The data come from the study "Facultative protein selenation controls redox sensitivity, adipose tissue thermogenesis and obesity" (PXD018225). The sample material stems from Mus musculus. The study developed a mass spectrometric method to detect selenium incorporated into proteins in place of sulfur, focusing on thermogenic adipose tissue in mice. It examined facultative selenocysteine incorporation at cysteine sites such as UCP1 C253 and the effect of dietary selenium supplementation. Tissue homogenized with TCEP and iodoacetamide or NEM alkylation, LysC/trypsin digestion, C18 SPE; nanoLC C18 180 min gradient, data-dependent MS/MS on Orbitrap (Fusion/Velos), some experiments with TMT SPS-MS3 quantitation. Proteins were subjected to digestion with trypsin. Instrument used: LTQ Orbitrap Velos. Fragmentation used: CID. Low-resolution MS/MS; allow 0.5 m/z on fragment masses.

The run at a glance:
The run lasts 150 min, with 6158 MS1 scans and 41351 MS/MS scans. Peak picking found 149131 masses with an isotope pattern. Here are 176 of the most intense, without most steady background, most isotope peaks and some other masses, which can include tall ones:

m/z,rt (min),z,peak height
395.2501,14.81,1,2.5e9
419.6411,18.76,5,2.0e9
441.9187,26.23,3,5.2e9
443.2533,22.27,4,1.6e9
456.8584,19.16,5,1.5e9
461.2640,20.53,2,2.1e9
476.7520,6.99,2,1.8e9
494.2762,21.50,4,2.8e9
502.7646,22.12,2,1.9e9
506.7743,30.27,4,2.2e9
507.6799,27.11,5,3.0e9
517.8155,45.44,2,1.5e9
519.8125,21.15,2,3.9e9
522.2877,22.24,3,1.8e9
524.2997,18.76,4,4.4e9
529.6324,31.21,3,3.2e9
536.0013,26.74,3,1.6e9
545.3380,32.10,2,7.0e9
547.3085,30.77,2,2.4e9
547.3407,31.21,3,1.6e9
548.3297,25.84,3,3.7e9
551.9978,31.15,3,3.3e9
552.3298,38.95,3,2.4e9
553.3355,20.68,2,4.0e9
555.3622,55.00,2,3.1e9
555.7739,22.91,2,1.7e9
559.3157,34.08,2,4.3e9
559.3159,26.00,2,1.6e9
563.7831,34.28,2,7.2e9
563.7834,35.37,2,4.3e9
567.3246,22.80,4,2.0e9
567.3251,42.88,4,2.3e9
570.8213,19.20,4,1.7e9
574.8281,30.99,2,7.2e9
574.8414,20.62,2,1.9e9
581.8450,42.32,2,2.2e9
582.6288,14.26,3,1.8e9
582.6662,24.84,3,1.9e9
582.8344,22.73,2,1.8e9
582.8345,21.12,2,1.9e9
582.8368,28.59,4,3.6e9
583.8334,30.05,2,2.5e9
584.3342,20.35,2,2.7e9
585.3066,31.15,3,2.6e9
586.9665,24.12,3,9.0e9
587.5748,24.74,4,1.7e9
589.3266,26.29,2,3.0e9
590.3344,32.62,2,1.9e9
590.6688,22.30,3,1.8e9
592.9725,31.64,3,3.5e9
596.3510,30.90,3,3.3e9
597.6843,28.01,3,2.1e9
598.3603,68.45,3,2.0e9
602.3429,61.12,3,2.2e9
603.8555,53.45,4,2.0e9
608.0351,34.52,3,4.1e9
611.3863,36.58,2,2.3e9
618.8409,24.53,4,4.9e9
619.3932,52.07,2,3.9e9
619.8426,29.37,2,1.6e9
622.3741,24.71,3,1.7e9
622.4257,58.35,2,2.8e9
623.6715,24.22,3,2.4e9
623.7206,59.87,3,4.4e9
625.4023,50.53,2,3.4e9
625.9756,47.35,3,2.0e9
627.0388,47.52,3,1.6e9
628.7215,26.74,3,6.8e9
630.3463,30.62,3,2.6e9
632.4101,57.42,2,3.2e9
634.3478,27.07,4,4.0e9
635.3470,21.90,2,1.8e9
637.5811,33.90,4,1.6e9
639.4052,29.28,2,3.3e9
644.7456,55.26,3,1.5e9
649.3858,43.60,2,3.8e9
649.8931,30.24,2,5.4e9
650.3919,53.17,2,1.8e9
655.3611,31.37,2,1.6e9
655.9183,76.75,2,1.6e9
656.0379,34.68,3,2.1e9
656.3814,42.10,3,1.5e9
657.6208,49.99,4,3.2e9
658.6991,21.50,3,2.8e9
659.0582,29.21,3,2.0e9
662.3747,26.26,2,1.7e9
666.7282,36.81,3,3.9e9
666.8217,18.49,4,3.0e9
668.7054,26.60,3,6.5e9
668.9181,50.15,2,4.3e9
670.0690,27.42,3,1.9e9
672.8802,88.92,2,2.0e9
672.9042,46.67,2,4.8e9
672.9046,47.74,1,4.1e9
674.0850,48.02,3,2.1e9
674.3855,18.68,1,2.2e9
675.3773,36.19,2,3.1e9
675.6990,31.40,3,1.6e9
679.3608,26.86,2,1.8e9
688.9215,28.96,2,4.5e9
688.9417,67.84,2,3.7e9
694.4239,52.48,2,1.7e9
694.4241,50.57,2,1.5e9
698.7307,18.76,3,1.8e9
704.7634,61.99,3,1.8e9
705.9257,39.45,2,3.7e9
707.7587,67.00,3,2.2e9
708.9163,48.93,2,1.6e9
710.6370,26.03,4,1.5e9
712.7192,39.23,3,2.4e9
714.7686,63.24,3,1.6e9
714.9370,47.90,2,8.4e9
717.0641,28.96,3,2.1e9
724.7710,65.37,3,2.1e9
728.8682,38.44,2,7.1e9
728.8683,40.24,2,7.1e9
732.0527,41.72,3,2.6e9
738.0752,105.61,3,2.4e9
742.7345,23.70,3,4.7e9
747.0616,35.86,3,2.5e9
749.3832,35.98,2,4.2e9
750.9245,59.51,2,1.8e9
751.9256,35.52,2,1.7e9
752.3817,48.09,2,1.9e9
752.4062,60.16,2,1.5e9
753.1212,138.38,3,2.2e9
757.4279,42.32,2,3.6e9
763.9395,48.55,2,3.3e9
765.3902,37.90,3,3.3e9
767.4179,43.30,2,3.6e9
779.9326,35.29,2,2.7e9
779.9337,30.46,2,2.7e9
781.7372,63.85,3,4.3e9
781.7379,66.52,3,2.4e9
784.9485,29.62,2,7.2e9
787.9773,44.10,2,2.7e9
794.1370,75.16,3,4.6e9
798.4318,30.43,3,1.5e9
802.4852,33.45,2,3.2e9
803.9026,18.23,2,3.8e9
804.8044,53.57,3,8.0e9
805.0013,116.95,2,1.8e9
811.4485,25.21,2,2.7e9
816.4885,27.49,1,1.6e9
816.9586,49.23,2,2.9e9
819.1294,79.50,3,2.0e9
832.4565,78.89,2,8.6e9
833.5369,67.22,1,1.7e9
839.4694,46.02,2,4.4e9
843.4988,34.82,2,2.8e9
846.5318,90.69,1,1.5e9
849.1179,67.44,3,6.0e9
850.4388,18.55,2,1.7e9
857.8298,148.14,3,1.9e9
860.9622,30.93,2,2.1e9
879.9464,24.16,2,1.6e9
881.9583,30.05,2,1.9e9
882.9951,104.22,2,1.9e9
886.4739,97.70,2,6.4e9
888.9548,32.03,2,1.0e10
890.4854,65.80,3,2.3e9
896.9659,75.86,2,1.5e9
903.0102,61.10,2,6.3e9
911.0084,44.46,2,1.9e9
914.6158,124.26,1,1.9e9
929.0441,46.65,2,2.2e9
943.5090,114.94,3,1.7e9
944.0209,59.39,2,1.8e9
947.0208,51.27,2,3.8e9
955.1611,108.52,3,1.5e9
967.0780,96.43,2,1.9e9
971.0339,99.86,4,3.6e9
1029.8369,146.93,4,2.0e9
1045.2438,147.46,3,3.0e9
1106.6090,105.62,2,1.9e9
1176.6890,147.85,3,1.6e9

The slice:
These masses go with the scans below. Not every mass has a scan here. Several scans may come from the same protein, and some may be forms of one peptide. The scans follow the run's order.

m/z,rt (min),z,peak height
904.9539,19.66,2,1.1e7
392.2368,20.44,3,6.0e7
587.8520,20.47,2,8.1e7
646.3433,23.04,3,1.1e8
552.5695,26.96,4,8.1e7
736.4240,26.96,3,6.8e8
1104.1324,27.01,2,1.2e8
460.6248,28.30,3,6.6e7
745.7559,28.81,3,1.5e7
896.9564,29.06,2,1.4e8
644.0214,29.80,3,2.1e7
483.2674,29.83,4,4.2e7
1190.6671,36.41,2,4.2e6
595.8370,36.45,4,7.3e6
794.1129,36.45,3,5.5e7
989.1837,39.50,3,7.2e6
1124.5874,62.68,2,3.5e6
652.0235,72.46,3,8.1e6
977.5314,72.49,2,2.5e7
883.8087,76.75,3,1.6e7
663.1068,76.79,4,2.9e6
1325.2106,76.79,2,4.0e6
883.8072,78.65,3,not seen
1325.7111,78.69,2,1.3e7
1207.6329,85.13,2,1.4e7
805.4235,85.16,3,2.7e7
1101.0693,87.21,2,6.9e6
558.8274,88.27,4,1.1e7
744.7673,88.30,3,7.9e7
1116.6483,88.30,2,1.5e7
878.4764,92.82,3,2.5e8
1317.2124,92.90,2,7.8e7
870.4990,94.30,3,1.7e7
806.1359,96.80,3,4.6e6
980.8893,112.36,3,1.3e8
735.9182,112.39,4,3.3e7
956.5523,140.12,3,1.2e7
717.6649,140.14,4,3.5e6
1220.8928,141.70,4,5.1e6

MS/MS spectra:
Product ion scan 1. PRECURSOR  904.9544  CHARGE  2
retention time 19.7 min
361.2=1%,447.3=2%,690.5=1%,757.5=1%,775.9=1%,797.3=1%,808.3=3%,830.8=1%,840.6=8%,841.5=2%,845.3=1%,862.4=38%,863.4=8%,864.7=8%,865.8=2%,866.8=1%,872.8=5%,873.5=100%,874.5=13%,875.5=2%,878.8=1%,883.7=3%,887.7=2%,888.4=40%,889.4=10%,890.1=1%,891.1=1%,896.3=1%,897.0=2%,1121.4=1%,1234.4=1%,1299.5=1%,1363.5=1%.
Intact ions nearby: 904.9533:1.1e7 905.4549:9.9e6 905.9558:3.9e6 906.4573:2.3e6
Fragment assignments: 887.7 = y6-H2O, 888.4 = y6-NH3, 889.4 = y6-NH3 13C
Peptide call: (+229.16)-NC(+125.05)GQM(+15.99)SEIEAK(+229.16)
ID confidence: 0.60
Source protein: Talin-1 (Tln1, P26039), if the peptide is right

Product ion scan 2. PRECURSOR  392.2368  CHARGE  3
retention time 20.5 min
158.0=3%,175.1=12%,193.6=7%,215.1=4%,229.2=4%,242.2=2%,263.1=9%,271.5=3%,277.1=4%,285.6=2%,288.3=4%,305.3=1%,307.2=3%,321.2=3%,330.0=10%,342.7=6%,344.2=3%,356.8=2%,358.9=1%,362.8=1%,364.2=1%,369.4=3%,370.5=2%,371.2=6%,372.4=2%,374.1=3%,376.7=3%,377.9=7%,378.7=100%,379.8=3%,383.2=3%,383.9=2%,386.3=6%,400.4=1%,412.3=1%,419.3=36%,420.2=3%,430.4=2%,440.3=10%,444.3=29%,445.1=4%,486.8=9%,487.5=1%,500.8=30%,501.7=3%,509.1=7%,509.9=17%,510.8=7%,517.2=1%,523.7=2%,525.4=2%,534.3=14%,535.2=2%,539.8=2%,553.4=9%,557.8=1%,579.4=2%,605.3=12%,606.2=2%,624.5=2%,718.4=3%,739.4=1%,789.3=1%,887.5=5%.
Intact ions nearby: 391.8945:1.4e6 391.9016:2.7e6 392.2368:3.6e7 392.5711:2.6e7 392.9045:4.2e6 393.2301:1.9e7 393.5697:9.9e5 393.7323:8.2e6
Fragment assignments: 175.1 = y1 +R, 288.3 = y2 +L, 419.3 = y3 +M, 534.3 = y4 +D, 605.3 = y5 +A, 718.4 = y6 +I, 386.3 = b1 +(+229.16)-R, 193.6 = b1++, 229.2 = b2++ +A, 321.2 = b4++ +IA, 378.7 = b5++ +D, 887.5 = b6 +M, 444.3 = b6++, 500.8 = b7++ +L, 440.3 = b2-NH3, 553.4 = b3-NH3, 420.2 = y3 13C, 535.2 = y4 13C, 606.2 = y5 13C
Peptide call: (+229.16)-RAIADMLR
ID confidence: 0.99
Source protein: Talin-1 (Tln1, P26039)

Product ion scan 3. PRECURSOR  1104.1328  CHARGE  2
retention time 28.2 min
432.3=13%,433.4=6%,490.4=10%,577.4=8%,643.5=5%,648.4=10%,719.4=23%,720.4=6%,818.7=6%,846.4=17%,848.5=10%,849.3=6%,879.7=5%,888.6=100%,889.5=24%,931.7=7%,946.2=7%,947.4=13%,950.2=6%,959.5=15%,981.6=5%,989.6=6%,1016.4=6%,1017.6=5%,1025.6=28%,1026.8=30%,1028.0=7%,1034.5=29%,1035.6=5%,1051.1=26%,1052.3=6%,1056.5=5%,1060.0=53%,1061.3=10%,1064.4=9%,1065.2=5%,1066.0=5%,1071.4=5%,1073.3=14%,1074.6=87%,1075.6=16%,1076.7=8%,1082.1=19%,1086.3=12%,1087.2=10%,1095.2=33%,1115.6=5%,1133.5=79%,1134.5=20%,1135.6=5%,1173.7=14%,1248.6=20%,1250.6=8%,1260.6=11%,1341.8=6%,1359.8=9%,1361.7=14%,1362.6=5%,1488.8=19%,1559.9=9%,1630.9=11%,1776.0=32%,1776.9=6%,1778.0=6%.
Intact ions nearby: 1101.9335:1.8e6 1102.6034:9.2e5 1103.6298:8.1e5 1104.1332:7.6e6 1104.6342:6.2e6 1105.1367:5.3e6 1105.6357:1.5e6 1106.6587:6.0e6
Fragment assignments: 490.4 = y3 +GGK(+229.16), 577.4 = y4 +S, 648.4 = y5 +A, 719.4 = y6 +A, 848.5 = y7 +E, 947.4 = y8 +V, 1034.5 = y9 +S, 1133.5 = y10 +V, 1248.6 = y11 +D, 1361.7 = y12 +I, 1776.0 = y14 +GK(+229.16), 888.6 = y14++, 946.2 = y15++ +D, 432.3 = b2 +(+229.16)-SD, 846.4 = b4 +GK(+229.16), 959.5 = b5 +I, 1074.6 = b6 +D, 1173.7 = b7 +V, 1260.6 = b8 +S, 1359.8 = b9 +V, 1488.8 = b10 +E, 1559.9 = b11 +A, 1630.9 = b12 +A, 1016.4 = y9-H2O, 1115.6 = y10-H2O, 1056.5 = b6-H2O, 1341.8 = b9-H2O, 931.7 = a5, 1095.2 = p-H2O++, 720.4 = y6 13C, 849.3 = y7 13C, 1035.6 = y9 13C, 1075.6 = b6 13C, 1134.5 = y10 13C, 1362.6 = y12 13C, 1776.9 = y14 13C
Peptide call: (+229.16)-SDGK(+229.16)IDVSVEAASGGK(+229.16)
ID confidence: 0.99
Source protein: Dihydrolipoyl dehydrogenase, mitochondrial (Dld, O08749)

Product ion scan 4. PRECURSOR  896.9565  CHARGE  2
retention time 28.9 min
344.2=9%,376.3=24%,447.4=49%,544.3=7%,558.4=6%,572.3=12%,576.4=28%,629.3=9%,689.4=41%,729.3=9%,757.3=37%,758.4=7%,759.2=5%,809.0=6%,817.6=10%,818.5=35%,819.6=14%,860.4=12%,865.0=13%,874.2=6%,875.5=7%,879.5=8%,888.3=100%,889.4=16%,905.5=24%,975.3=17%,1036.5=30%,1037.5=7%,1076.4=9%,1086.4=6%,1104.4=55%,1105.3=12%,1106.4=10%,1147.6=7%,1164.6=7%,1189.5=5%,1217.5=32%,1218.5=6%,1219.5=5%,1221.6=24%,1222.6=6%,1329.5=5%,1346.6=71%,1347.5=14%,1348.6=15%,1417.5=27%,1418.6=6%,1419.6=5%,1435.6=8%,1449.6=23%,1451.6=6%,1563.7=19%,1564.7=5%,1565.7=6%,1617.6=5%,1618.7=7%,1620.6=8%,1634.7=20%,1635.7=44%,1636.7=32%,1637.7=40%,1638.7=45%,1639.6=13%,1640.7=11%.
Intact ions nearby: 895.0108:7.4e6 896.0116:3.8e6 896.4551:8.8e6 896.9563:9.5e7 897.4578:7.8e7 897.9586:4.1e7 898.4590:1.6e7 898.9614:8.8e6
Fragment assignments: 376.3 = y1 +K(+229.16), 447.4 = y2 +A, 576.4 = y3 +E, 689.4 = y4 +I, 818.5 = y5 +E, 905.5 = y6 +S, 1036.5 = y7 +M, 1164.6 = y8 +Q, 1221.6 = y9 +G, 1449.6 = y10 +C(+125.05), 344.2 = b1 +(+229.16)-N, 572.3 = b2 +C(+125.05), 629.3 = b3 +G, 757.3 = b4 +Q, 975.3 = b6 +MS, 1104.4 = b7 +E, 1217.5 = b8 +I, 1346.6 = b9 +E, 1417.5 = b10 +A, 558.4 = y3-H2O, 1147.6 = y8-NH3, 1086.4 = b7-H2O, 1329.5 = b9-NH3, 544.3 = a2, 729.3 = a4, 860.4 = a5, 1076.4 = a7, 1189.5 = a8, 758.4 = b4 13C, 819.6 = y5 13C, 1037.5 = y7 13C, 1105.3 = b7 13C, 1218.5 = b8 13C, 1222.6 = y9 13C, 1347.5 = b9 13C, 1418.6 = b10 13C
Peptide call: (+229.16)-NC(+125.05)GQMSEIEAK(+229.16)
ID confidence: 0.99
Source protein: Talin-1 (Tln1, P26039)

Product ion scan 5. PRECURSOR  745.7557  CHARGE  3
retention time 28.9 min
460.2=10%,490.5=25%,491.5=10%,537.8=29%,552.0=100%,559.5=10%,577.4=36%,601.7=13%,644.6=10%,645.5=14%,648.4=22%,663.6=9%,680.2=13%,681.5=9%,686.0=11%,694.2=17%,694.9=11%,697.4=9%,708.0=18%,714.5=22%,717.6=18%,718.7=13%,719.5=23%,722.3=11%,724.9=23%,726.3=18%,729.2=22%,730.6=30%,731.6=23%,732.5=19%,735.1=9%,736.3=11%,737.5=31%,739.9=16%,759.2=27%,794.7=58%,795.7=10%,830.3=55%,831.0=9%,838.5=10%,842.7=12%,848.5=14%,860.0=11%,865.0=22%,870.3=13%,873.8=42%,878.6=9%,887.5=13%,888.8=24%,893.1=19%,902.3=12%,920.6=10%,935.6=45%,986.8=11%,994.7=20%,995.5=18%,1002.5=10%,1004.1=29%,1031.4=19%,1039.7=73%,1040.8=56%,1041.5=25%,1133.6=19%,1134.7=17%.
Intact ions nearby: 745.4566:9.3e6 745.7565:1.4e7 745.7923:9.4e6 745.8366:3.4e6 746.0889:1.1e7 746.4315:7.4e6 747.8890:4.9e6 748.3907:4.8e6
Relative to scan 3, the neutral mass is about 27.99 Da heavier. Shared peaks include scan 3's y3, y4, y5, y6, y7, y10 and y14++. Moved by the same mass: that scan's b2 to 460.2.
Fragment assignments: 490.5 = y3 +GGK(+229.16), 577.4 = y4 +S, 648.4 = y5 +A, 719.5 = y6 +A, 848.5 = y7 +E, 1133.6 = y10 +VSV, 681.5 = y12++ +ID, 860.0 = y13++ +K(+229.16), 888.8 = y14++ +G, 460.2 = b2 +(+229.16)-S(+27.99)D, 552.0 = b6++, 759.2 = b10++, 794.7 = b11++ +A, 830.3 = b12++ +A, 873.8 = b13++ +S, 902.3 = b14++ +G, 491.5 = y3 13C, 1134.7 = y10 13C
Peptide call: (+229.16)-S(+27.99)DGK(+229.16)IDVSVEAASGGK(+229.16)
ID confidence: 0.85
Source protein: Dihydrolipoyl dehydrogenase, mitochondrial (Dld, O08749)

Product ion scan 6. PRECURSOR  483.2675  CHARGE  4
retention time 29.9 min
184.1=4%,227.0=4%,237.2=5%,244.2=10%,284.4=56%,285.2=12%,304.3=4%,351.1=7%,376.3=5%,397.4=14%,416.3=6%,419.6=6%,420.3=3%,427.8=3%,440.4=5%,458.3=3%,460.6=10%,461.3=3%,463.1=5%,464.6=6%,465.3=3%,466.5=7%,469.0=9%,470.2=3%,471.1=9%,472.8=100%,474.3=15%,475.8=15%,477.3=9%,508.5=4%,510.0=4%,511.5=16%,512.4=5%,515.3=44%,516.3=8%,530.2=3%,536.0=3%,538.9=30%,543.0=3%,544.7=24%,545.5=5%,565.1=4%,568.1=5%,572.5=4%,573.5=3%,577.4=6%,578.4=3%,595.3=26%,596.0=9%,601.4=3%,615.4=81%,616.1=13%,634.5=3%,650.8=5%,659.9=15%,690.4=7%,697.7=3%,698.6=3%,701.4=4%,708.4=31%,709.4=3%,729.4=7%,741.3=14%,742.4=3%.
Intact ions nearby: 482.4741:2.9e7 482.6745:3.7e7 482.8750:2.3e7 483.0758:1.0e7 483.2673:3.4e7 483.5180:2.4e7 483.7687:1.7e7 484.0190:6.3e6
Fragment assignments: 376.3 = y1 +K(+229.16), 701.4 = y3 +C(+125.05)P, 538.9 = y6++ +THH, 595.3 = y7++ +I, 397.4 = y7+++, 659.9 = y8++ +E, 708.4 = y9++ +P, 472.8 = y9+++, 416.3 = b1 +(+229.16)-W, 515.3 = b2 +V, 741.3 = b4 +PE, 615.4 = b8++, 516.3 = b2 13C, 742.4 = b4 13C
Peptide call: (+229.16)-WVPEITHHC(+125.05)PK(+229.16)
ID confidence: 0.99
Source protein: Cell division control protein 42 homolog (Cdc42, P60766)

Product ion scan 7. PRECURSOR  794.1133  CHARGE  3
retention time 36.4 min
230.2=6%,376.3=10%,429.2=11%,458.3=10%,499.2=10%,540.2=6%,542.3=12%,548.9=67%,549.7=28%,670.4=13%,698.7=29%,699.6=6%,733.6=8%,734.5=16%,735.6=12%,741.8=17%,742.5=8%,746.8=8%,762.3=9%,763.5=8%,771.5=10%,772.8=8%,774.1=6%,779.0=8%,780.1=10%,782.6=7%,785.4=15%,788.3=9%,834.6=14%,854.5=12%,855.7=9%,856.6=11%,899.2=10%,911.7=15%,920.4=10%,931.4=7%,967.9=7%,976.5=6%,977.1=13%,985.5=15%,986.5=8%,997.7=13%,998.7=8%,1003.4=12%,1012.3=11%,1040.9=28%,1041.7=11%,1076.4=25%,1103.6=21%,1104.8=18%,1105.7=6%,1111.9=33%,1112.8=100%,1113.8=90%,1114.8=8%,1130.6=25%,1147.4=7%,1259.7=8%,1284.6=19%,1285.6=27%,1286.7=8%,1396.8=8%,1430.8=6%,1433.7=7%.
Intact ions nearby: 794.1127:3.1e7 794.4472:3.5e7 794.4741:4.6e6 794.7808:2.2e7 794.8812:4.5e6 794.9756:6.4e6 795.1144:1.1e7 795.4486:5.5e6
Fragment assignments: 376.3 = y1 +K(+229.16), 733.6 = y2 +K(+229.16), 834.6 = y3 +T, 997.7 = y4 +Y, 548.9 = y5++ +V, 698.7 = y8++ +PSD, 741.8 = y9++ +S, 920.4 = y11++ +QC(+125.05), 976.5 = y12++ +L, 1012.3 = y13++ +A, 1040.9 = y14++ +G, 429.2 = b3 +(+229.16)-AGA, 542.3 = b4 +L, 670.4 = b5 +Q, 985.5 = b7 +C(+125.05)S, 1284.6 = b10 +PSD, 774.1 = b12++ +VY, 1003.4 = b14++ or y13-H2O++, 788.3 = p-H2O+++, 986.5 = b7 13C, 998.7 = y4 13C
Peptide call: (+229.16)-AGALQC(+125.05)SPSDVYTK(+229.16)K(+229.16)
ID confidence: 0.99
Source protein: Talin-1 (Tln1, P26039)

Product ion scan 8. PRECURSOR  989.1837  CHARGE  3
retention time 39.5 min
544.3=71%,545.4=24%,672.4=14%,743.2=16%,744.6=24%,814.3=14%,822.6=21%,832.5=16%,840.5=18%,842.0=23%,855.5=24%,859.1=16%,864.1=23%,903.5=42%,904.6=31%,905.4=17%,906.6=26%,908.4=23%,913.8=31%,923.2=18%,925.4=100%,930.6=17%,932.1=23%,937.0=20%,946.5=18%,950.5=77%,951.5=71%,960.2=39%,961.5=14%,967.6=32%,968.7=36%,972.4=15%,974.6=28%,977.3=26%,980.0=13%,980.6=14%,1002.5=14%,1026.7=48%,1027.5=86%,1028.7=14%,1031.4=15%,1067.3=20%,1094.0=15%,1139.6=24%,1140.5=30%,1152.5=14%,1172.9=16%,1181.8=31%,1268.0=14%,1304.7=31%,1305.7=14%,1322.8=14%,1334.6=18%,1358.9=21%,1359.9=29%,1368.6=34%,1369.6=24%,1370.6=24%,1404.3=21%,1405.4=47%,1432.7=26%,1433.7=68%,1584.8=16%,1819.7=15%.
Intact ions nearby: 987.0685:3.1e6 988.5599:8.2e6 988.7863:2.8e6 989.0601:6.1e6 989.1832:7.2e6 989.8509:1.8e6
Fragment assignments: none made
Peptide call: unidentified

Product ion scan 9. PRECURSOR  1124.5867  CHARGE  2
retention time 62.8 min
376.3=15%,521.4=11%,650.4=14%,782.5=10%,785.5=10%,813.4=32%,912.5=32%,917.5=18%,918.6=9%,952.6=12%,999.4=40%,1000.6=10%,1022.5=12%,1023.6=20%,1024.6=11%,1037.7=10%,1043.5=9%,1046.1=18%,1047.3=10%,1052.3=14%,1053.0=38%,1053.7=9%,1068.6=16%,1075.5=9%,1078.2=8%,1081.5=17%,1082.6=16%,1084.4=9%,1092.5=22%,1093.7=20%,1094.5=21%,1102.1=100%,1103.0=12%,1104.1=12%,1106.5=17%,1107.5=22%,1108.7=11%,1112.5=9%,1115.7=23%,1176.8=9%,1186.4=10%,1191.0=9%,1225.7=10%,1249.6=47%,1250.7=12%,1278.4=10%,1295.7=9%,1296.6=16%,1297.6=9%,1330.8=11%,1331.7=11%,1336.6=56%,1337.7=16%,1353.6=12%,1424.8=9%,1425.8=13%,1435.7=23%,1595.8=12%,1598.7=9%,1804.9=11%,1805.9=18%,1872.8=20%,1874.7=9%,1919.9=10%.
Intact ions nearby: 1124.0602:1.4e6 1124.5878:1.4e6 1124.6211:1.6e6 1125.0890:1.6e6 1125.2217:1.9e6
Fragment assignments: 376.3 = y1 +K(+229.16), 782.5 = y5, 1023.6 = y7 +QL, 1249.6 = y9 +PE, 1336.6 = y10 +S, 1435.7 = y11 +V, 1598.7 = y12 +Y, 650.4 = b4, 813.4 = b5 +Y, 912.5 = b6 +V, 999.4 = b7 +S, 1225.7 = b9 +PE, 1353.6 = b10 +Q, 785.5 = a5, 1068.6 = a8, 1115.7 = p-H2O++, 1000.6 = b7 13C, 1024.6 = y7 13C, 1250.7 = y9 13C, 1337.7 = y10 13C
Peptide call: (+229.16)-AGYEYVSPEQLSGFDK(+229.16)
ID confidence: 0.99
Source protein: Ethanolaminephosphotransferase 1 (Selenoi, Q80TA1)

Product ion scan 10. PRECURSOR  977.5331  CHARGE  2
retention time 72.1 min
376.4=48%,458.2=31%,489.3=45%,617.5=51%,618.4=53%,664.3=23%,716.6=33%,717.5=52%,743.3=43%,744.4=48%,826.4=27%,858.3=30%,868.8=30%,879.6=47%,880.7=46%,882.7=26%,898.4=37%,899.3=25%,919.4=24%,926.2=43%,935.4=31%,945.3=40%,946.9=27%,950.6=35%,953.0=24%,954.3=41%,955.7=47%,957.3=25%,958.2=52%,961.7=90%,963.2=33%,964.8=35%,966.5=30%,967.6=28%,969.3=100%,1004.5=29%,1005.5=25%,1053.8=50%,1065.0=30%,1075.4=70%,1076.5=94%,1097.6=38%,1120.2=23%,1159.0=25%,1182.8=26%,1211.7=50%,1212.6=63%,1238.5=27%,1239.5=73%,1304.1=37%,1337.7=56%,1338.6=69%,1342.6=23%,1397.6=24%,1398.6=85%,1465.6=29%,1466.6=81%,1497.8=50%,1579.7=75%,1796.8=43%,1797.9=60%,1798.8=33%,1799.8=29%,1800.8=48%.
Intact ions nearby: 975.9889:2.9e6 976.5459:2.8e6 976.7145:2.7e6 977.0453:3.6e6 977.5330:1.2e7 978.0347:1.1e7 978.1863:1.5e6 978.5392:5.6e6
Fragment assignments: 376.4 = y1 +K(+229.16), 489.3 = y2 +I, 617.5 = y3 +Q, 716.6 = y4 +V, 879.6 = y5 +Y, 950.6 = y6 +A, 1097.6 = y7 +F, 1211.7 = y8 +N, 1397.6 = y10 +GE, 458.2 = b1 +(+229.16)-C(+125.05), 743.3 = b4 +VGE, 1004.5 = b6 +NF, 1075.4 = b7 +A, 1238.5 = b8 +Y, 1337.7 = b9 +V, 1465.6 = b10 +Q
Peptide call: (+229.16)-C(+125.05)VGENFAYVQIK(+229.16)
ID confidence: 0.99
Source protein: Lanosterol 14-alpha demethylase (Cyp51a1, Q8K0C4)

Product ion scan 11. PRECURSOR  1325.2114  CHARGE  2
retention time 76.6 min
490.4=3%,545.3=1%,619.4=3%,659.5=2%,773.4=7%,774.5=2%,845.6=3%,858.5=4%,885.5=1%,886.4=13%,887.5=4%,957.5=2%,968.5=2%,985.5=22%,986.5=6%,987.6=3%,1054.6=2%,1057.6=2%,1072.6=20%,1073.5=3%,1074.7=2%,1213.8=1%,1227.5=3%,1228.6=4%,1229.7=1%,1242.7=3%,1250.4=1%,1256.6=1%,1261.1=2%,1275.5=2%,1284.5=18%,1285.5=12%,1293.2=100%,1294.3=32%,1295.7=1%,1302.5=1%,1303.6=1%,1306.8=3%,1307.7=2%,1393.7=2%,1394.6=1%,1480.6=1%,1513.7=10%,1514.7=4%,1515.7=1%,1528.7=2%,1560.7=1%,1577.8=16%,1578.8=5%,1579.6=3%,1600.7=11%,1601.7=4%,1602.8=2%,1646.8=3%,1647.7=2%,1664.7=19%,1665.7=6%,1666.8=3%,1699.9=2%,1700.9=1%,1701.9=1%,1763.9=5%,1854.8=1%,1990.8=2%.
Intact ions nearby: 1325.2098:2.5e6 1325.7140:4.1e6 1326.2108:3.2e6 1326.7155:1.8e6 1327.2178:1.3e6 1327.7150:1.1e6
Fragment assignments: 490.4 = y2 +NK(+229.16), 619.4 = y3 +E, 845.6 = y5 +LL, 1306.8 = y9, 1577.8 = y12 +PSS, 1664.7 = y13 +S, 1763.9 = y14 +V, 545.3 = b3 +(+229.16)-AML, 659.5 = b4 +N, 773.4 = b5 +N, 886.4 = b6 +L, 985.5 = b7 +V, 1072.6 = b8 +S, 1256.6 = b10 +PS, 1528.7 = b13 +SGQ, 1646.8 = y13-H2O, 968.5 = b7-NH3, 1054.6 = b8-H2O, 858.5 = a6, 1228.6 = a10, 774.5 = b5 13C, 887.5 = b6 13C, 986.5 = b7 13C, 1073.5 = b8 13C, 1307.7 = y9 13C, 1578.8 = y12 13C, 1665.7 = y13 13C
Peptide call: (+229.16)-AMLNNLVSPSSGQM(+15.99)ELLENK(+229.16)
ID confidence: 0.99
Source protein: Protein HTATIP2 (Htatip2, Q9Z2G9)

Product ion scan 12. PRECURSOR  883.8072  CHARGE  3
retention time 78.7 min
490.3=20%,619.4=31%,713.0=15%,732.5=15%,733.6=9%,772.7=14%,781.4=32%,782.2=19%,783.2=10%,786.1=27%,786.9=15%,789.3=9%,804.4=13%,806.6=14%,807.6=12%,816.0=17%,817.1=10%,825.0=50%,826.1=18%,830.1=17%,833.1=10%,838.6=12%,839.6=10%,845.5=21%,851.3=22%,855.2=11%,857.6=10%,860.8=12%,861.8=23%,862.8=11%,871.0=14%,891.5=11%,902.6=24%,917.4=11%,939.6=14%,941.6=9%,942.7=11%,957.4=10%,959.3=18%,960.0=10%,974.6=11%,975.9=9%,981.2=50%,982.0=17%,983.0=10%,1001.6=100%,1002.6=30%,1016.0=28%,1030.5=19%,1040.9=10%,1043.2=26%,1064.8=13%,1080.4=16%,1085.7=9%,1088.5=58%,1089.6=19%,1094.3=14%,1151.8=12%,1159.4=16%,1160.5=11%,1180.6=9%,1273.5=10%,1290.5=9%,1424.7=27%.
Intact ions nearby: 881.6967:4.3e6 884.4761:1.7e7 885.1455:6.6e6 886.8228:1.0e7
Same neutral mass as scan 11, at another charge, but 2 min later. A modification may sit on another residue here, which would move the fragments between the two sites. Shared peaks include scan 11's y2, y3 and y5.
Fragment assignments: 490.3 = y2 +NK(+229.16), 619.4 = y3 +E, 732.5 = y4 +L, 845.5 = y5 +L, 974.6 = y6 +E, 781.4 = y12++, 825.0 = y13++ +S, 789.3 = b5, 902.6 = b6 +L, 1001.6 = b7 +V, 1088.5 = b8 +S, 838.6 = b14++, 960.0 = b16++ +EL, 1016.0 = b17++ +L, 733.6 = y4 13C, 1002.6 = b7 13C, 1089.6 = b8 13C
Peptide call: (+229.16)-AM(+15.99)LNNLVSPSSGQMELLENK(+229.16)
ID confidence: 0.99
Source protein: Protein HTATIP2 (Htatip2, Q9Z2G9)

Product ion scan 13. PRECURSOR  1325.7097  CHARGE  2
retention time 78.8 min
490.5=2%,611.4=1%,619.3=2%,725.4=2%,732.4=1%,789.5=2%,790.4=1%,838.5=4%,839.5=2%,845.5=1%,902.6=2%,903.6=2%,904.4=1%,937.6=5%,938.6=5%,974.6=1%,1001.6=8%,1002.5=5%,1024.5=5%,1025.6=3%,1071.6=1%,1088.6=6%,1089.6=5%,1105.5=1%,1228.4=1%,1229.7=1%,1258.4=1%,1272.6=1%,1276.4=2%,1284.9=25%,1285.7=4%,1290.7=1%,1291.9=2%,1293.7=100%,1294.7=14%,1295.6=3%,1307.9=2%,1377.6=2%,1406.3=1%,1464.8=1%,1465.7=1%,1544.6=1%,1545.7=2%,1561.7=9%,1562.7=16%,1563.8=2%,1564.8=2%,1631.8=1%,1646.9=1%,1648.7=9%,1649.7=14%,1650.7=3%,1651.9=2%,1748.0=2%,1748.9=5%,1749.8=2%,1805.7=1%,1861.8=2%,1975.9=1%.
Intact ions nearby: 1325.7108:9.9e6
Fragment assignments: 619.3 = y3 +ENK(+229.16), 732.4 = y4 +L, 845.5 = y5 +L, 1105.5 = y7 +ME, 1290.7 = y9 +GQ, 1561.7 = y12 +PSS, 1648.7 = y13 +S, 902.6 = b6, 1001.6 = b7 +V, 903.6 = b6 13C, 1002.5 = b7 13C
Peptide call: (+229.16)-AM(+15.99)LNNLVSPSSGQMELLENK(+229.16) selected as M+1
ID confidence: 0.80
Other possibilities: (+229.16)-AM(+15.99)LNN(+0.98)LVSPSSGQMELLENK(+229.16) - 0.05
The extra dalton could be deamidation or an isotope peak.
Source protein: Protein HTATIP2 (Htatip2, Q9Z2G9)

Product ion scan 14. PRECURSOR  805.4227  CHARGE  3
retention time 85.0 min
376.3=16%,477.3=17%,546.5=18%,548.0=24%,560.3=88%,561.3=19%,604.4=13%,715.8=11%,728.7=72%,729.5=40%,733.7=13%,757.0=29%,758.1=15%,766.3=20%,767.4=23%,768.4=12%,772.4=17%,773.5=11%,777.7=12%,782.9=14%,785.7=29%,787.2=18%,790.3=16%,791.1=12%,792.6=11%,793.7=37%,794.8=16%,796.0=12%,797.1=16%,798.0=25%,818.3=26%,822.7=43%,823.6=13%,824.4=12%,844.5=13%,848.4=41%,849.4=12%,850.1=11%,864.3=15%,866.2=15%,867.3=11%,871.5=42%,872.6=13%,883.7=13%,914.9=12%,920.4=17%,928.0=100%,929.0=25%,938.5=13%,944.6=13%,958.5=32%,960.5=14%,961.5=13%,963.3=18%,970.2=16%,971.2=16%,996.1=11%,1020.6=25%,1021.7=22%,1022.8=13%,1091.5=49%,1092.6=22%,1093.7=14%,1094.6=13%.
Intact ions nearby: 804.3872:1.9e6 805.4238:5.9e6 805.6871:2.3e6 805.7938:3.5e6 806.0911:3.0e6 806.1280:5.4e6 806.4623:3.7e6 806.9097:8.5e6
Fragment assignments: 376.3 = y1 +K(+229.16), 560.3 = y3 +PS, 958.5 = y6 +GC(+125.05)I, 757.0 = y10++, 728.7 = b11++, 871.5 = b13++ +GC(+125.05), 928.0 = b14++ +I, 561.3 = y3 13C
Peptide call: (+229.16)-NETLGGTC(+125.05)LNVGC(+125.05)IPSK(+229.16)
ID confidence: 0.90
Source protein: Dihydrolipoyl dehydrogenase, mitochondrial (Dld, O08749)

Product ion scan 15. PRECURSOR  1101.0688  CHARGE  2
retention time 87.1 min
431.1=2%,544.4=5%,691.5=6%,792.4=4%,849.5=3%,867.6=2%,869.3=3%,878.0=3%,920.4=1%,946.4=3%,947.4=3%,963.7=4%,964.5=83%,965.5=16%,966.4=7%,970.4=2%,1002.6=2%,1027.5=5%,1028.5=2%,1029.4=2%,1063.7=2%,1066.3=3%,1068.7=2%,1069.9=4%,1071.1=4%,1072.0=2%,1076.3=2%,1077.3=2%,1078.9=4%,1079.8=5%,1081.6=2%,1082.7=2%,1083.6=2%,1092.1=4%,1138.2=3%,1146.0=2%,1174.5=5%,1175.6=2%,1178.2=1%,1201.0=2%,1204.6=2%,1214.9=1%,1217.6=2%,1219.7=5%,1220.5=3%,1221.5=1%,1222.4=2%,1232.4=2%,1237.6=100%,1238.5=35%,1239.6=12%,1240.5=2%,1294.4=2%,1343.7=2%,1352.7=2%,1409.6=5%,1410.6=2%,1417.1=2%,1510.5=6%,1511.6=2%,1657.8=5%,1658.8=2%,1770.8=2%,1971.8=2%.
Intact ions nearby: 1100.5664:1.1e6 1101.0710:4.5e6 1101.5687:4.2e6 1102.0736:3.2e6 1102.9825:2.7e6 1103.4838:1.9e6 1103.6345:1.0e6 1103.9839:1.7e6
Fragment assignments: 869.3 = y7, 970.4 = y8 +T, 1027.5 = y9 +G, 1237.6 = y11 +PL, 1352.7 = y12 +D, 1409.6 = y13 +G, 1657.8 = y15 +FT, 1770.8 = y16 +L, 431.1 = b2 +(+229.16)-NS, 544.4 = b3 +L, 691.5 = b4 +F, 792.4 = b5 +T, 849.5 = b6 +G, 964.5 = b7 +D, 1174.5 = b9 +PL, 1219.7 = y11-H2O, 946.4 = b7-H2O, 947.4 = b7-NH3, 1092.1 = p-H2O++, 965.5 = b7 13C, 1028.5 = y9 13C, 1175.6 = b9 13C, 1238.5 = y11 13C, 1410.6 = y13 13C, 1658.8 = y15 13C
Peptide call: (+229.16)-NSLFTGDPLGTGQFSFQR
ID confidence: 0.99
Source protein: Sec1 family domain-containing protein 1 (Scfd1, Q8BRF7)

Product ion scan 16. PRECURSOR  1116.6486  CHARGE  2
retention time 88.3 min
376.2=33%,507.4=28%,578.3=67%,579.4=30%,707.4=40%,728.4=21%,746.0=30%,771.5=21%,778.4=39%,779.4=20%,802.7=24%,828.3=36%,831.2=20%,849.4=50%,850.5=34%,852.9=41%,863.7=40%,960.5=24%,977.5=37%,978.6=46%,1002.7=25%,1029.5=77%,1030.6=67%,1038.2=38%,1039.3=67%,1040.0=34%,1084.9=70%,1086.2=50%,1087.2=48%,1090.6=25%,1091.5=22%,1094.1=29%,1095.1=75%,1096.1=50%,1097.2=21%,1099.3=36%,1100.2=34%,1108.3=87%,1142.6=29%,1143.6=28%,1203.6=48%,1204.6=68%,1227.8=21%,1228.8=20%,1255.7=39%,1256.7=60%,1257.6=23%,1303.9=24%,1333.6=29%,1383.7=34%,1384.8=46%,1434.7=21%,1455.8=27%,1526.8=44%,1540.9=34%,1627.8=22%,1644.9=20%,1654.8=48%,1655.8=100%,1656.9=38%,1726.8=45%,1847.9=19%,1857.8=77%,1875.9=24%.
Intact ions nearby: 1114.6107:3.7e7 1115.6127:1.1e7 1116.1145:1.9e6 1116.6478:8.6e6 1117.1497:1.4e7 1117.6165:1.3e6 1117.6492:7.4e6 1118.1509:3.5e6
Fragment assignments: 376.2 = y1 +K(+229.16), 507.4 = y2 +M, 578.3 = y3 +A, 707.4 = y4 +E, 778.4 = y5 +A, 849.4 = y6 +A, 977.5 = y7 +Q, 1090.6 = y8 +I, 1203.6 = y9 +L, 1029.5 = b8, 1142.6 = b9 +L, 1255.7 = b10 +I, 1383.7 = b11 +Q, 728.4 = b12++ +A, 1654.8 = b14 +AE, 960.5 = y7-NH3, 771.5 = a6, 1227.8 = a10, 579.4 = y3 13C, 779.4 = y5 13C, 850.5 = y6 13C, 1091.5 = y8 13C
Peptide call: (+229.16)-RVAGSVTELIQAAEAMK(+229.16)
ID confidence: 0.99
Source protein: Talin-1 (Tln1, P26039)

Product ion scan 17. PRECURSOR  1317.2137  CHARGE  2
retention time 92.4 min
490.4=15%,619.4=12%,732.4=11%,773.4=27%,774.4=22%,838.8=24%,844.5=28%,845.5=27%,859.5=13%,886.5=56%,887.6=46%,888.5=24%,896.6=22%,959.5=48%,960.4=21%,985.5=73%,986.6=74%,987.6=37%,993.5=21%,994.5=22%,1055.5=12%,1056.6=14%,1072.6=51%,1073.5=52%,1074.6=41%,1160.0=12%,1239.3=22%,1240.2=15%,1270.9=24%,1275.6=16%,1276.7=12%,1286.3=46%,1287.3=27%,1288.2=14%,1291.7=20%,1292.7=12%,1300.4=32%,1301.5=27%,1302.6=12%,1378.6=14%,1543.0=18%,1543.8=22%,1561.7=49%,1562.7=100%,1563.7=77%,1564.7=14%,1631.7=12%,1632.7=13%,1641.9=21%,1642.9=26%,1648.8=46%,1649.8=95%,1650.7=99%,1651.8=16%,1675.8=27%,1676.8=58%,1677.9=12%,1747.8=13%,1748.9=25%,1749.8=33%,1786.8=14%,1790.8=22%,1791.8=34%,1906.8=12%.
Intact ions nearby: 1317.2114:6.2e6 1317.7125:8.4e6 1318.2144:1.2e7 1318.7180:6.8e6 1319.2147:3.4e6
Against scan 12, this peptide measures about 15.99 Da lighter. The peaks in common include that scan's y2, y3, y4 and y5. Moved by the same mass: that scan's b5 to 773.4, b6 to 886.5, b7 to 985.5, b8 to 1072.6.
Fragment assignments: 490.4 = y2 +NK(+229.16), 619.4 = y3 +E, 732.4 = y4 +L, 845.5 = y5 +L, 1561.7 = y12, 1648.8 = y13 +S, 1747.8 = y14 +V, 773.4 = b5, 886.5 = b6 +L, 985.5 = b7 +V, 1072.6 = b8 +S, 1543.8 = y12-H2O, 1631.7 = y13-NH3, 1055.5 = b8-NH3, 1632.7 = y13-NH3 13C
Peptide call: (+229.16)-AMLNNLVSPSSGQMELLENK(+229.16)
ID confidence: 0.90
Source protein: Protein HTATIP2 (Htatip2, Q9Z2G9)

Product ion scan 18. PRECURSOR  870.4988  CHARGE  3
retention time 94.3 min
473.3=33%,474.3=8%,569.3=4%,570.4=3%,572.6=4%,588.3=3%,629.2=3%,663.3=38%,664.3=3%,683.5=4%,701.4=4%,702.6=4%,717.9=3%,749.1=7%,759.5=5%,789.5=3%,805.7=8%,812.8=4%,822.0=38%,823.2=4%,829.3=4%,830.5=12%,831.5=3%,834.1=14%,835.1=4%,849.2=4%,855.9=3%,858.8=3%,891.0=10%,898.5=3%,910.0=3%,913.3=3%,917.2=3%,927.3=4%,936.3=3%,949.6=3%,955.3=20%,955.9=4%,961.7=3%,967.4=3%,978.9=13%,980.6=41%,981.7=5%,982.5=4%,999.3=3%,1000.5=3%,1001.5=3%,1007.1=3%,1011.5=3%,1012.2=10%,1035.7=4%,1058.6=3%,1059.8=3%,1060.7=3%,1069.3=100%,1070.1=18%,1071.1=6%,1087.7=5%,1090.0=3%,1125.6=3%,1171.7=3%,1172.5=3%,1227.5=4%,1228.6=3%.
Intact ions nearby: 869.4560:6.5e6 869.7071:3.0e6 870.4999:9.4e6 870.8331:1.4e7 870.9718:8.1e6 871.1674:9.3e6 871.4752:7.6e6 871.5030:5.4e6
Fragment assignments: 473.3 = y2 +PK(+229.16), 588.3 = y3 +D, 701.4 = y4 +L, 830.5 = y5 +E, 1000.5 = y7 +GI, 805.7 = b12++, 834.1 = b13++ +G, 891.0 = b14++ +I, 955.3 = b15++ +E, 1069.3 = b17++ +LD, 1125.6 = b8-H2O, 474.3 = y2 13C, 831.5 = y5 13C
Peptide call: (+229.16)-RPFTQNLGLE(-18.01)ELGIELDPK(+229.16)
ID confidence: 0.40
Other possibilities: (+229.16)-RPFTQNLGLEE(-18.01)LGIELDPK(+229.16) - 0.40
Positional isomers that this scan does not fully resolve.
Source protein: Dihydrolipoyl dehydrogenase, mitochondrial (Dld, O08749)

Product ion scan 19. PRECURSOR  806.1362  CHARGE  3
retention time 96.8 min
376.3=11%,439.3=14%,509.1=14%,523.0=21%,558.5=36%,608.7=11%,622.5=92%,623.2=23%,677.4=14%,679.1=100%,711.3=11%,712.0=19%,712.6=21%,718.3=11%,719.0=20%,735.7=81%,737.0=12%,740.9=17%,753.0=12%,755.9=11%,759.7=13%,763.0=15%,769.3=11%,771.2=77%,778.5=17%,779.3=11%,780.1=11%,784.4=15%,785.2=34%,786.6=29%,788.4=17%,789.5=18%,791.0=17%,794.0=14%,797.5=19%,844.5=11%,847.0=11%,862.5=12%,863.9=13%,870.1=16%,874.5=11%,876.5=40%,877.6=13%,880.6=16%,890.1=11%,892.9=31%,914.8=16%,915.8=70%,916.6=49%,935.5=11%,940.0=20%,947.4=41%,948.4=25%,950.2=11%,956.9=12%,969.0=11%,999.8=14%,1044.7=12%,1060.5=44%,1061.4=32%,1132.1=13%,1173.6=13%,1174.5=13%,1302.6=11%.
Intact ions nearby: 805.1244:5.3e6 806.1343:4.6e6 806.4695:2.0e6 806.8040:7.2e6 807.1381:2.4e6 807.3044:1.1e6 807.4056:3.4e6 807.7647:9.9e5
Fragment assignments: 677.4 = y5, 876.5 = y7 +AQ, 947.4 = y8 +A, 1060.5 = y9 +I, 1173.6 = y10 +I, 915.8 = y17++, 718.3 = b2 +(+229.16)-K(+229.16)M, 874.5 = b4 +VG, 1044.7 = b6 +GI, 523.0 = b6++, 558.5 = b7++ +A, 622.5 = b8++ +Q, 679.1 = b9++ +I, 735.7 = b10++ +I, 771.2 = b11++ +A, 935.5 = b14++ +AQE, 999.8 = b15++ +E, 788.4 = y6-NH3, 789.5 = a3, 877.6 = y7 13C, 948.4 = y8 13C, 1061.4 = y9 13C
Peptide call: (+229.16)-K(+229.16)MVGGIAQIIAAQEEMLR
ID confidence: 0.99
Source protein: Talin-1 (Tln1, P26039)

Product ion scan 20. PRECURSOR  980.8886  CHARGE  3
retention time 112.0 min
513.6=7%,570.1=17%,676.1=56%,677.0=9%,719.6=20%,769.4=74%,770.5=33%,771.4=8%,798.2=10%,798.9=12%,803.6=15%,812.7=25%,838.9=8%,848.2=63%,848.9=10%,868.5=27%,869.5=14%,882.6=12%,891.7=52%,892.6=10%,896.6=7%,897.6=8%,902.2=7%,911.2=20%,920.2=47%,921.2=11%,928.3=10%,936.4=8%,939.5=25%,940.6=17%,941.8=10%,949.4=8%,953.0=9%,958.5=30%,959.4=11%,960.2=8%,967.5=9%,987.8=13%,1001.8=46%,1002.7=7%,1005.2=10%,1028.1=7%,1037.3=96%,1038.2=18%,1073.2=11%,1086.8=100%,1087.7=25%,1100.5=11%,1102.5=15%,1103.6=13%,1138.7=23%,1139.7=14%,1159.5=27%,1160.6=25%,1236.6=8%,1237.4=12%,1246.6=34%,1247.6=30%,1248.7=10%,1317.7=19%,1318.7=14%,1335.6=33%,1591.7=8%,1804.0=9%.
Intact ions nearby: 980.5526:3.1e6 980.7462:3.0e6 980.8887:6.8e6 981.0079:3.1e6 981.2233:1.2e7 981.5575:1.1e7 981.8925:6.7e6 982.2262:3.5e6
Fragment assignments: 769.4 = y7, 868.5 = y8 +V, 939.5 = y9 +A, 1102.5 = y10 +Y, 1159.5 = y11 +G, 1246.6 = y12 +S, 1317.7 = y13 +A, 902.2 = y17++, 958.5 = y18++ +L, 513.6 = b5++, 1138.7 = b6 +L, 570.1 = b6++, 676.1 = b8++ +PD, 719.6 = b9++ +S, 848.2 = b11++ +WA, 891.7 = b12++ +S, 920.2 = b13++ +G, 1037.3 = b15++ +YA, 1086.8 = b16++ +V, 949.4 = y18-H2O++, 838.9 = b11-H2O++, 882.6 = b12-H2O++, 911.2 = b13-H2O++, 1028.1 = b15-H2O++, 1001.8 = y19++ or b14++, 770.5 = y7 13C, 869.5 = y8 13C, 940.6 = y9 13C, 1103.6 = y10 13C, 1139.7 = b6 13C, 1160.6 = y11 13C, 1247.6 = y12 13C, 1318.7 = y13 13C
Peptide call: (+229.16)-K(+229.16)FFGSLPDSWASGYAVPVVTVVR
ID confidence: 0.99
Source protein: Protein HTATIP2 (Htatip2, Q9Z2G9)

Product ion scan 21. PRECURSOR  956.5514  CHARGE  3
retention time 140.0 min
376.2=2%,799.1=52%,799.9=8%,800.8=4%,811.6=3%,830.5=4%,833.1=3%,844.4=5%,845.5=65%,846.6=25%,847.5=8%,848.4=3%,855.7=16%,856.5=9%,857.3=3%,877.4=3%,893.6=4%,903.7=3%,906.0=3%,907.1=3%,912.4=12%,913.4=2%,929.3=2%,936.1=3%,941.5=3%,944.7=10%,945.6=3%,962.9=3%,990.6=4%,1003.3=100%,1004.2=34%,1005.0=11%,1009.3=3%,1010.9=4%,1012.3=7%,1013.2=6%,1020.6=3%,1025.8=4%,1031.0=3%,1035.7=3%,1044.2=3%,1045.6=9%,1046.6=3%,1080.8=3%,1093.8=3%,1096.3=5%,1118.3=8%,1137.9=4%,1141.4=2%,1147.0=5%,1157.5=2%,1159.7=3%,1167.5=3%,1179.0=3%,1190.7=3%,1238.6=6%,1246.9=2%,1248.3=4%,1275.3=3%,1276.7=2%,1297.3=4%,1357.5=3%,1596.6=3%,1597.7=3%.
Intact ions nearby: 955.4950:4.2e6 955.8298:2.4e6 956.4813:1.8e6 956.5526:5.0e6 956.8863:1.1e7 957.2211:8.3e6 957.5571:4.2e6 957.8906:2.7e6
Fragment assignments: 376.2 = y1 +K(+229.16), 845.5 = y6, 944.7 = y7 +V, 1045.6 = y8 +T, 1167.5 = b9, 1596.6 = b13, 799.1 = b13++, 855.7 = b14++ +I, 912.4 = b15++ +L, 1246.9 = b22++, 1003.3 = b17-H2O++, 846.6 = y6 13C, 945.6 = y7 13C, 1046.6 = y8 13C, 1597.7 = b13 13C
Peptide call: (+229.16)-NLGPWGELATDNVILTVPTASLK(+229.16)
ID confidence: 0.90
Source protein: TRPM8 channel-associated factor 2 (Tcaf2, Q921K8)

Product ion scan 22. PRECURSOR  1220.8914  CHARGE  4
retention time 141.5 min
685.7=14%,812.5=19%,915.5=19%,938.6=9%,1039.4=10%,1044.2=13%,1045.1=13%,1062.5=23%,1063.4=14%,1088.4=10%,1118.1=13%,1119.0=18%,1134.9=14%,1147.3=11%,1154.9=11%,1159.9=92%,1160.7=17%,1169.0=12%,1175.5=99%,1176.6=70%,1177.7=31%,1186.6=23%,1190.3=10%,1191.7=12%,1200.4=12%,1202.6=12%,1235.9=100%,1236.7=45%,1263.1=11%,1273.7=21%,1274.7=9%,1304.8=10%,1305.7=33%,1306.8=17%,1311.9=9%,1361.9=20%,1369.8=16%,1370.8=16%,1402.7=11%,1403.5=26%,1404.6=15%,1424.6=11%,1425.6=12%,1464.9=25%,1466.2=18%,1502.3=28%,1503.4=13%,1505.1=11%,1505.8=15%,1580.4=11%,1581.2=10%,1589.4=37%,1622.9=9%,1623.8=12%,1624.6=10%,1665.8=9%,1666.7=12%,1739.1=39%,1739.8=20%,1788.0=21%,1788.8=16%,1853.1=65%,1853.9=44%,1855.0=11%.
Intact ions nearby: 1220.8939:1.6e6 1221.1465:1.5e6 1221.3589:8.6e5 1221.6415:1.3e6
Fragment assignments: 1305.7 = y9, 1589.4 = y25++, 1739.1 = y28++ +PDS, 1159.9 = y28+++, 1853.1 = y30++ +PM, 1235.9 = y30+++, 915.5 = b6, 1062.5 = b7 +F, 1175.5 = b8 +I, 1403.5 = b10 +PM, 1788.0 = b29++, 1623.8 = b26++ or y26-H2O++, 1063.4 = b7 13C, 1176.6 = b8 13C, 1306.8 = y9 13C, 1404.6 = b10 13C
Peptide call: (+229.16)-ELENAEFIPMPDSPAPLSAAFSQSEK(+229.16)DTLPYEELQGLK(+229.16) selected as M+1
ID confidence: 0.80
Source protein: Serine/threonine-protein kinase Nek9 (Nek9, Q8K1R7), if the peptide is right

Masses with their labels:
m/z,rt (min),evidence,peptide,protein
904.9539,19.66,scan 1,(+229.16)-NC(+125.05)GQM(+15.99)SEIEAK(+229.16) (uncertain),"Tln1, if the peptide is right"
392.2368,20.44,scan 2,(+229.16)-RAIADMLR,Tln1
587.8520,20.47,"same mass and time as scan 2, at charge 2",(+229.16)-RAIADMLR,Tln1
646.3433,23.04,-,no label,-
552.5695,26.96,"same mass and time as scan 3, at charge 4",(+229.16)-SDGK(+229.16)IDVSVEAASGGK(+229.16),Dld
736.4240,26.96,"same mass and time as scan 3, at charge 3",(+229.16)-SDGK(+229.16)IDVSVEAASGGK(+229.16),Dld
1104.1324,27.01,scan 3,(+229.16)-SDGK(+229.16)IDVSVEAASGGK(+229.16),Dld
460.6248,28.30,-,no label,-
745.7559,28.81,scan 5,(+229.16)-S(+27.99)DGK(+229.16)IDVSVEAASGGK(+229.16),Dld
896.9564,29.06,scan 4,(+229.16)-NC(+125.05)GQMSEIEAK(+229.16),Tln1
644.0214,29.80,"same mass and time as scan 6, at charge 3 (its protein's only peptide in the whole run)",(+229.16)-WVPEITHHC(+125.05)PK(+229.16),Cdc42 (rests on one peptide)
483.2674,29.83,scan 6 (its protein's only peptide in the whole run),(+229.16)-WVPEITHHC(+125.05)PK(+229.16),Cdc42 (rests on one peptide)
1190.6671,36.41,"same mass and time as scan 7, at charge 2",(+229.16)-AGALQC(+125.05)SPSDVYTK(+229.16)K(+229.16),Tln1
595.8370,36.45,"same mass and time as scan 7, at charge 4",(+229.16)-AGALQC(+125.05)SPSDVYTK(+229.16)K(+229.16),Tln1
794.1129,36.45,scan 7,(+229.16)-AGALQC(+125.05)SPSDVYTK(+229.16)K(+229.16),Tln1
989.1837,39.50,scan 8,no label,-
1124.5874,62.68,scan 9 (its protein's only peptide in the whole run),(+229.16)-AGYEYVSPEQLSGFDK(+229.16),Selenoi (rests on one peptide)
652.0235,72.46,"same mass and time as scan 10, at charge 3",(+229.16)-C(+125.05)VGENFAYVQIK(+229.16),Cyp51a1
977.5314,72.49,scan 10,(+229.16)-C(+125.05)VGENFAYVQIK(+229.16),Cyp51a1
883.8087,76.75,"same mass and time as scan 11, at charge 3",(+229.16)-AMLNNLVSPSSGQM(+15.99)ELLENK(+229.16),Htatip2
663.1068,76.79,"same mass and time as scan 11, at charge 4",(+229.16)-AMLNNLVSPSSGQM(+15.99)ELLENK(+229.16),Htatip2
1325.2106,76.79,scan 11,(+229.16)-AMLNNLVSPSSGQM(+15.99)ELLENK(+229.16),Htatip2
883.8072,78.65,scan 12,(+229.16)-AM(+15.99)LNNLVSPSSGQMELLENK(+229.16),Htatip2
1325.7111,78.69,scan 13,(+229.16)-AM(+15.99)LNNLVSPSSGQMELLENK(+229.16) selected as M+1 (uncertain),Htatip2
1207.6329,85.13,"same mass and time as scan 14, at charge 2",(+229.16)-NETLGGTC(+125.05)LNVGC(+125.05)IPSK(+229.16),Dld
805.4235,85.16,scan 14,(+229.16)-NETLGGTC(+125.05)LNVGC(+125.05)IPSK(+229.16),Dld
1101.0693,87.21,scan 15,(+229.16)-NSLFTGDPLGTGQFSFQR,Scfd1
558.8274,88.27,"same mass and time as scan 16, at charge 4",(+229.16)-RVAGSVTELIQAAEAMK(+229.16),Tln1
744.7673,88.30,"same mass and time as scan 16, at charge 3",(+229.16)-RVAGSVTELIQAAEAMK(+229.16),Tln1
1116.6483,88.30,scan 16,(+229.16)-RVAGSVTELIQAAEAMK(+229.16),Tln1
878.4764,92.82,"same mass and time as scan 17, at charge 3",(+229.16)-AMLNNLVSPSSGQMELLENK(+229.16),Htatip2
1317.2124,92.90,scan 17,(+229.16)-AMLNNLVSPSSGQMELLENK(+229.16),Htatip2
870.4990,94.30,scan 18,(+229.16)-RPFTQNLGLE(-18.01)ELGIELDPK(+229.16) (site uncertain),Dld
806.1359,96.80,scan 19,(+229.16)-K(+229.16)MVGGIAQIIAAQEEMLR,Tln1
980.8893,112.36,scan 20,(+229.16)-K(+229.16)FFGSLPDSWASGYAVPVVTVVR,Htatip2
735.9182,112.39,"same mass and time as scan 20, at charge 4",(+229.16)-K(+229.16)FFGSLPDSWASGYAVPVVTVVR,Htatip2
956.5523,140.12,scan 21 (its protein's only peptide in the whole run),(+229.16)-NLGPWGELATDNVILTVPTASLK(+229.16),Tcaf2 (rests on one peptide)
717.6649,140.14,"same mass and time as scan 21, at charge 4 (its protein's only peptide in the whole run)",(+229.16)-NLGPWGELATDNVILTVPTASLK(+229.16),Tcaf2 (rests on one peptide)
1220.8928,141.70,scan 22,(+229.16)-ELENAEFIPMPDSPAPLSAAFSQSEK(+229.16)DTLPYEELQGLK(+229.16) selected as M+1 (uncertain),"Nek9, if the peptide is right"

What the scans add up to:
- Scans 2, 4, 7, 16 and 19: 5 peptides of Talin-1 (Tln1, P26039). These scans cover residues 285-295, 1934-1948, 2210-2217, 2275-2291 and 2493-2510 of its 2541 residues. Scan 1 may belong here too.
- Scans 3, 5, 14 and 18: 3 peptides of Dihydrolipoyl dehydrogenase, mitochondrial (Dld, O08749). These scans cover residues 73-89, 285-300 and 316-334 of its 509 residues.
- Scans 11, 12, 13, 17 and 20: 2 peptides of Protein HTATIP2 (Htatip2, Q9Z2G9). These scans cover residues 186-228 of its 242 residues.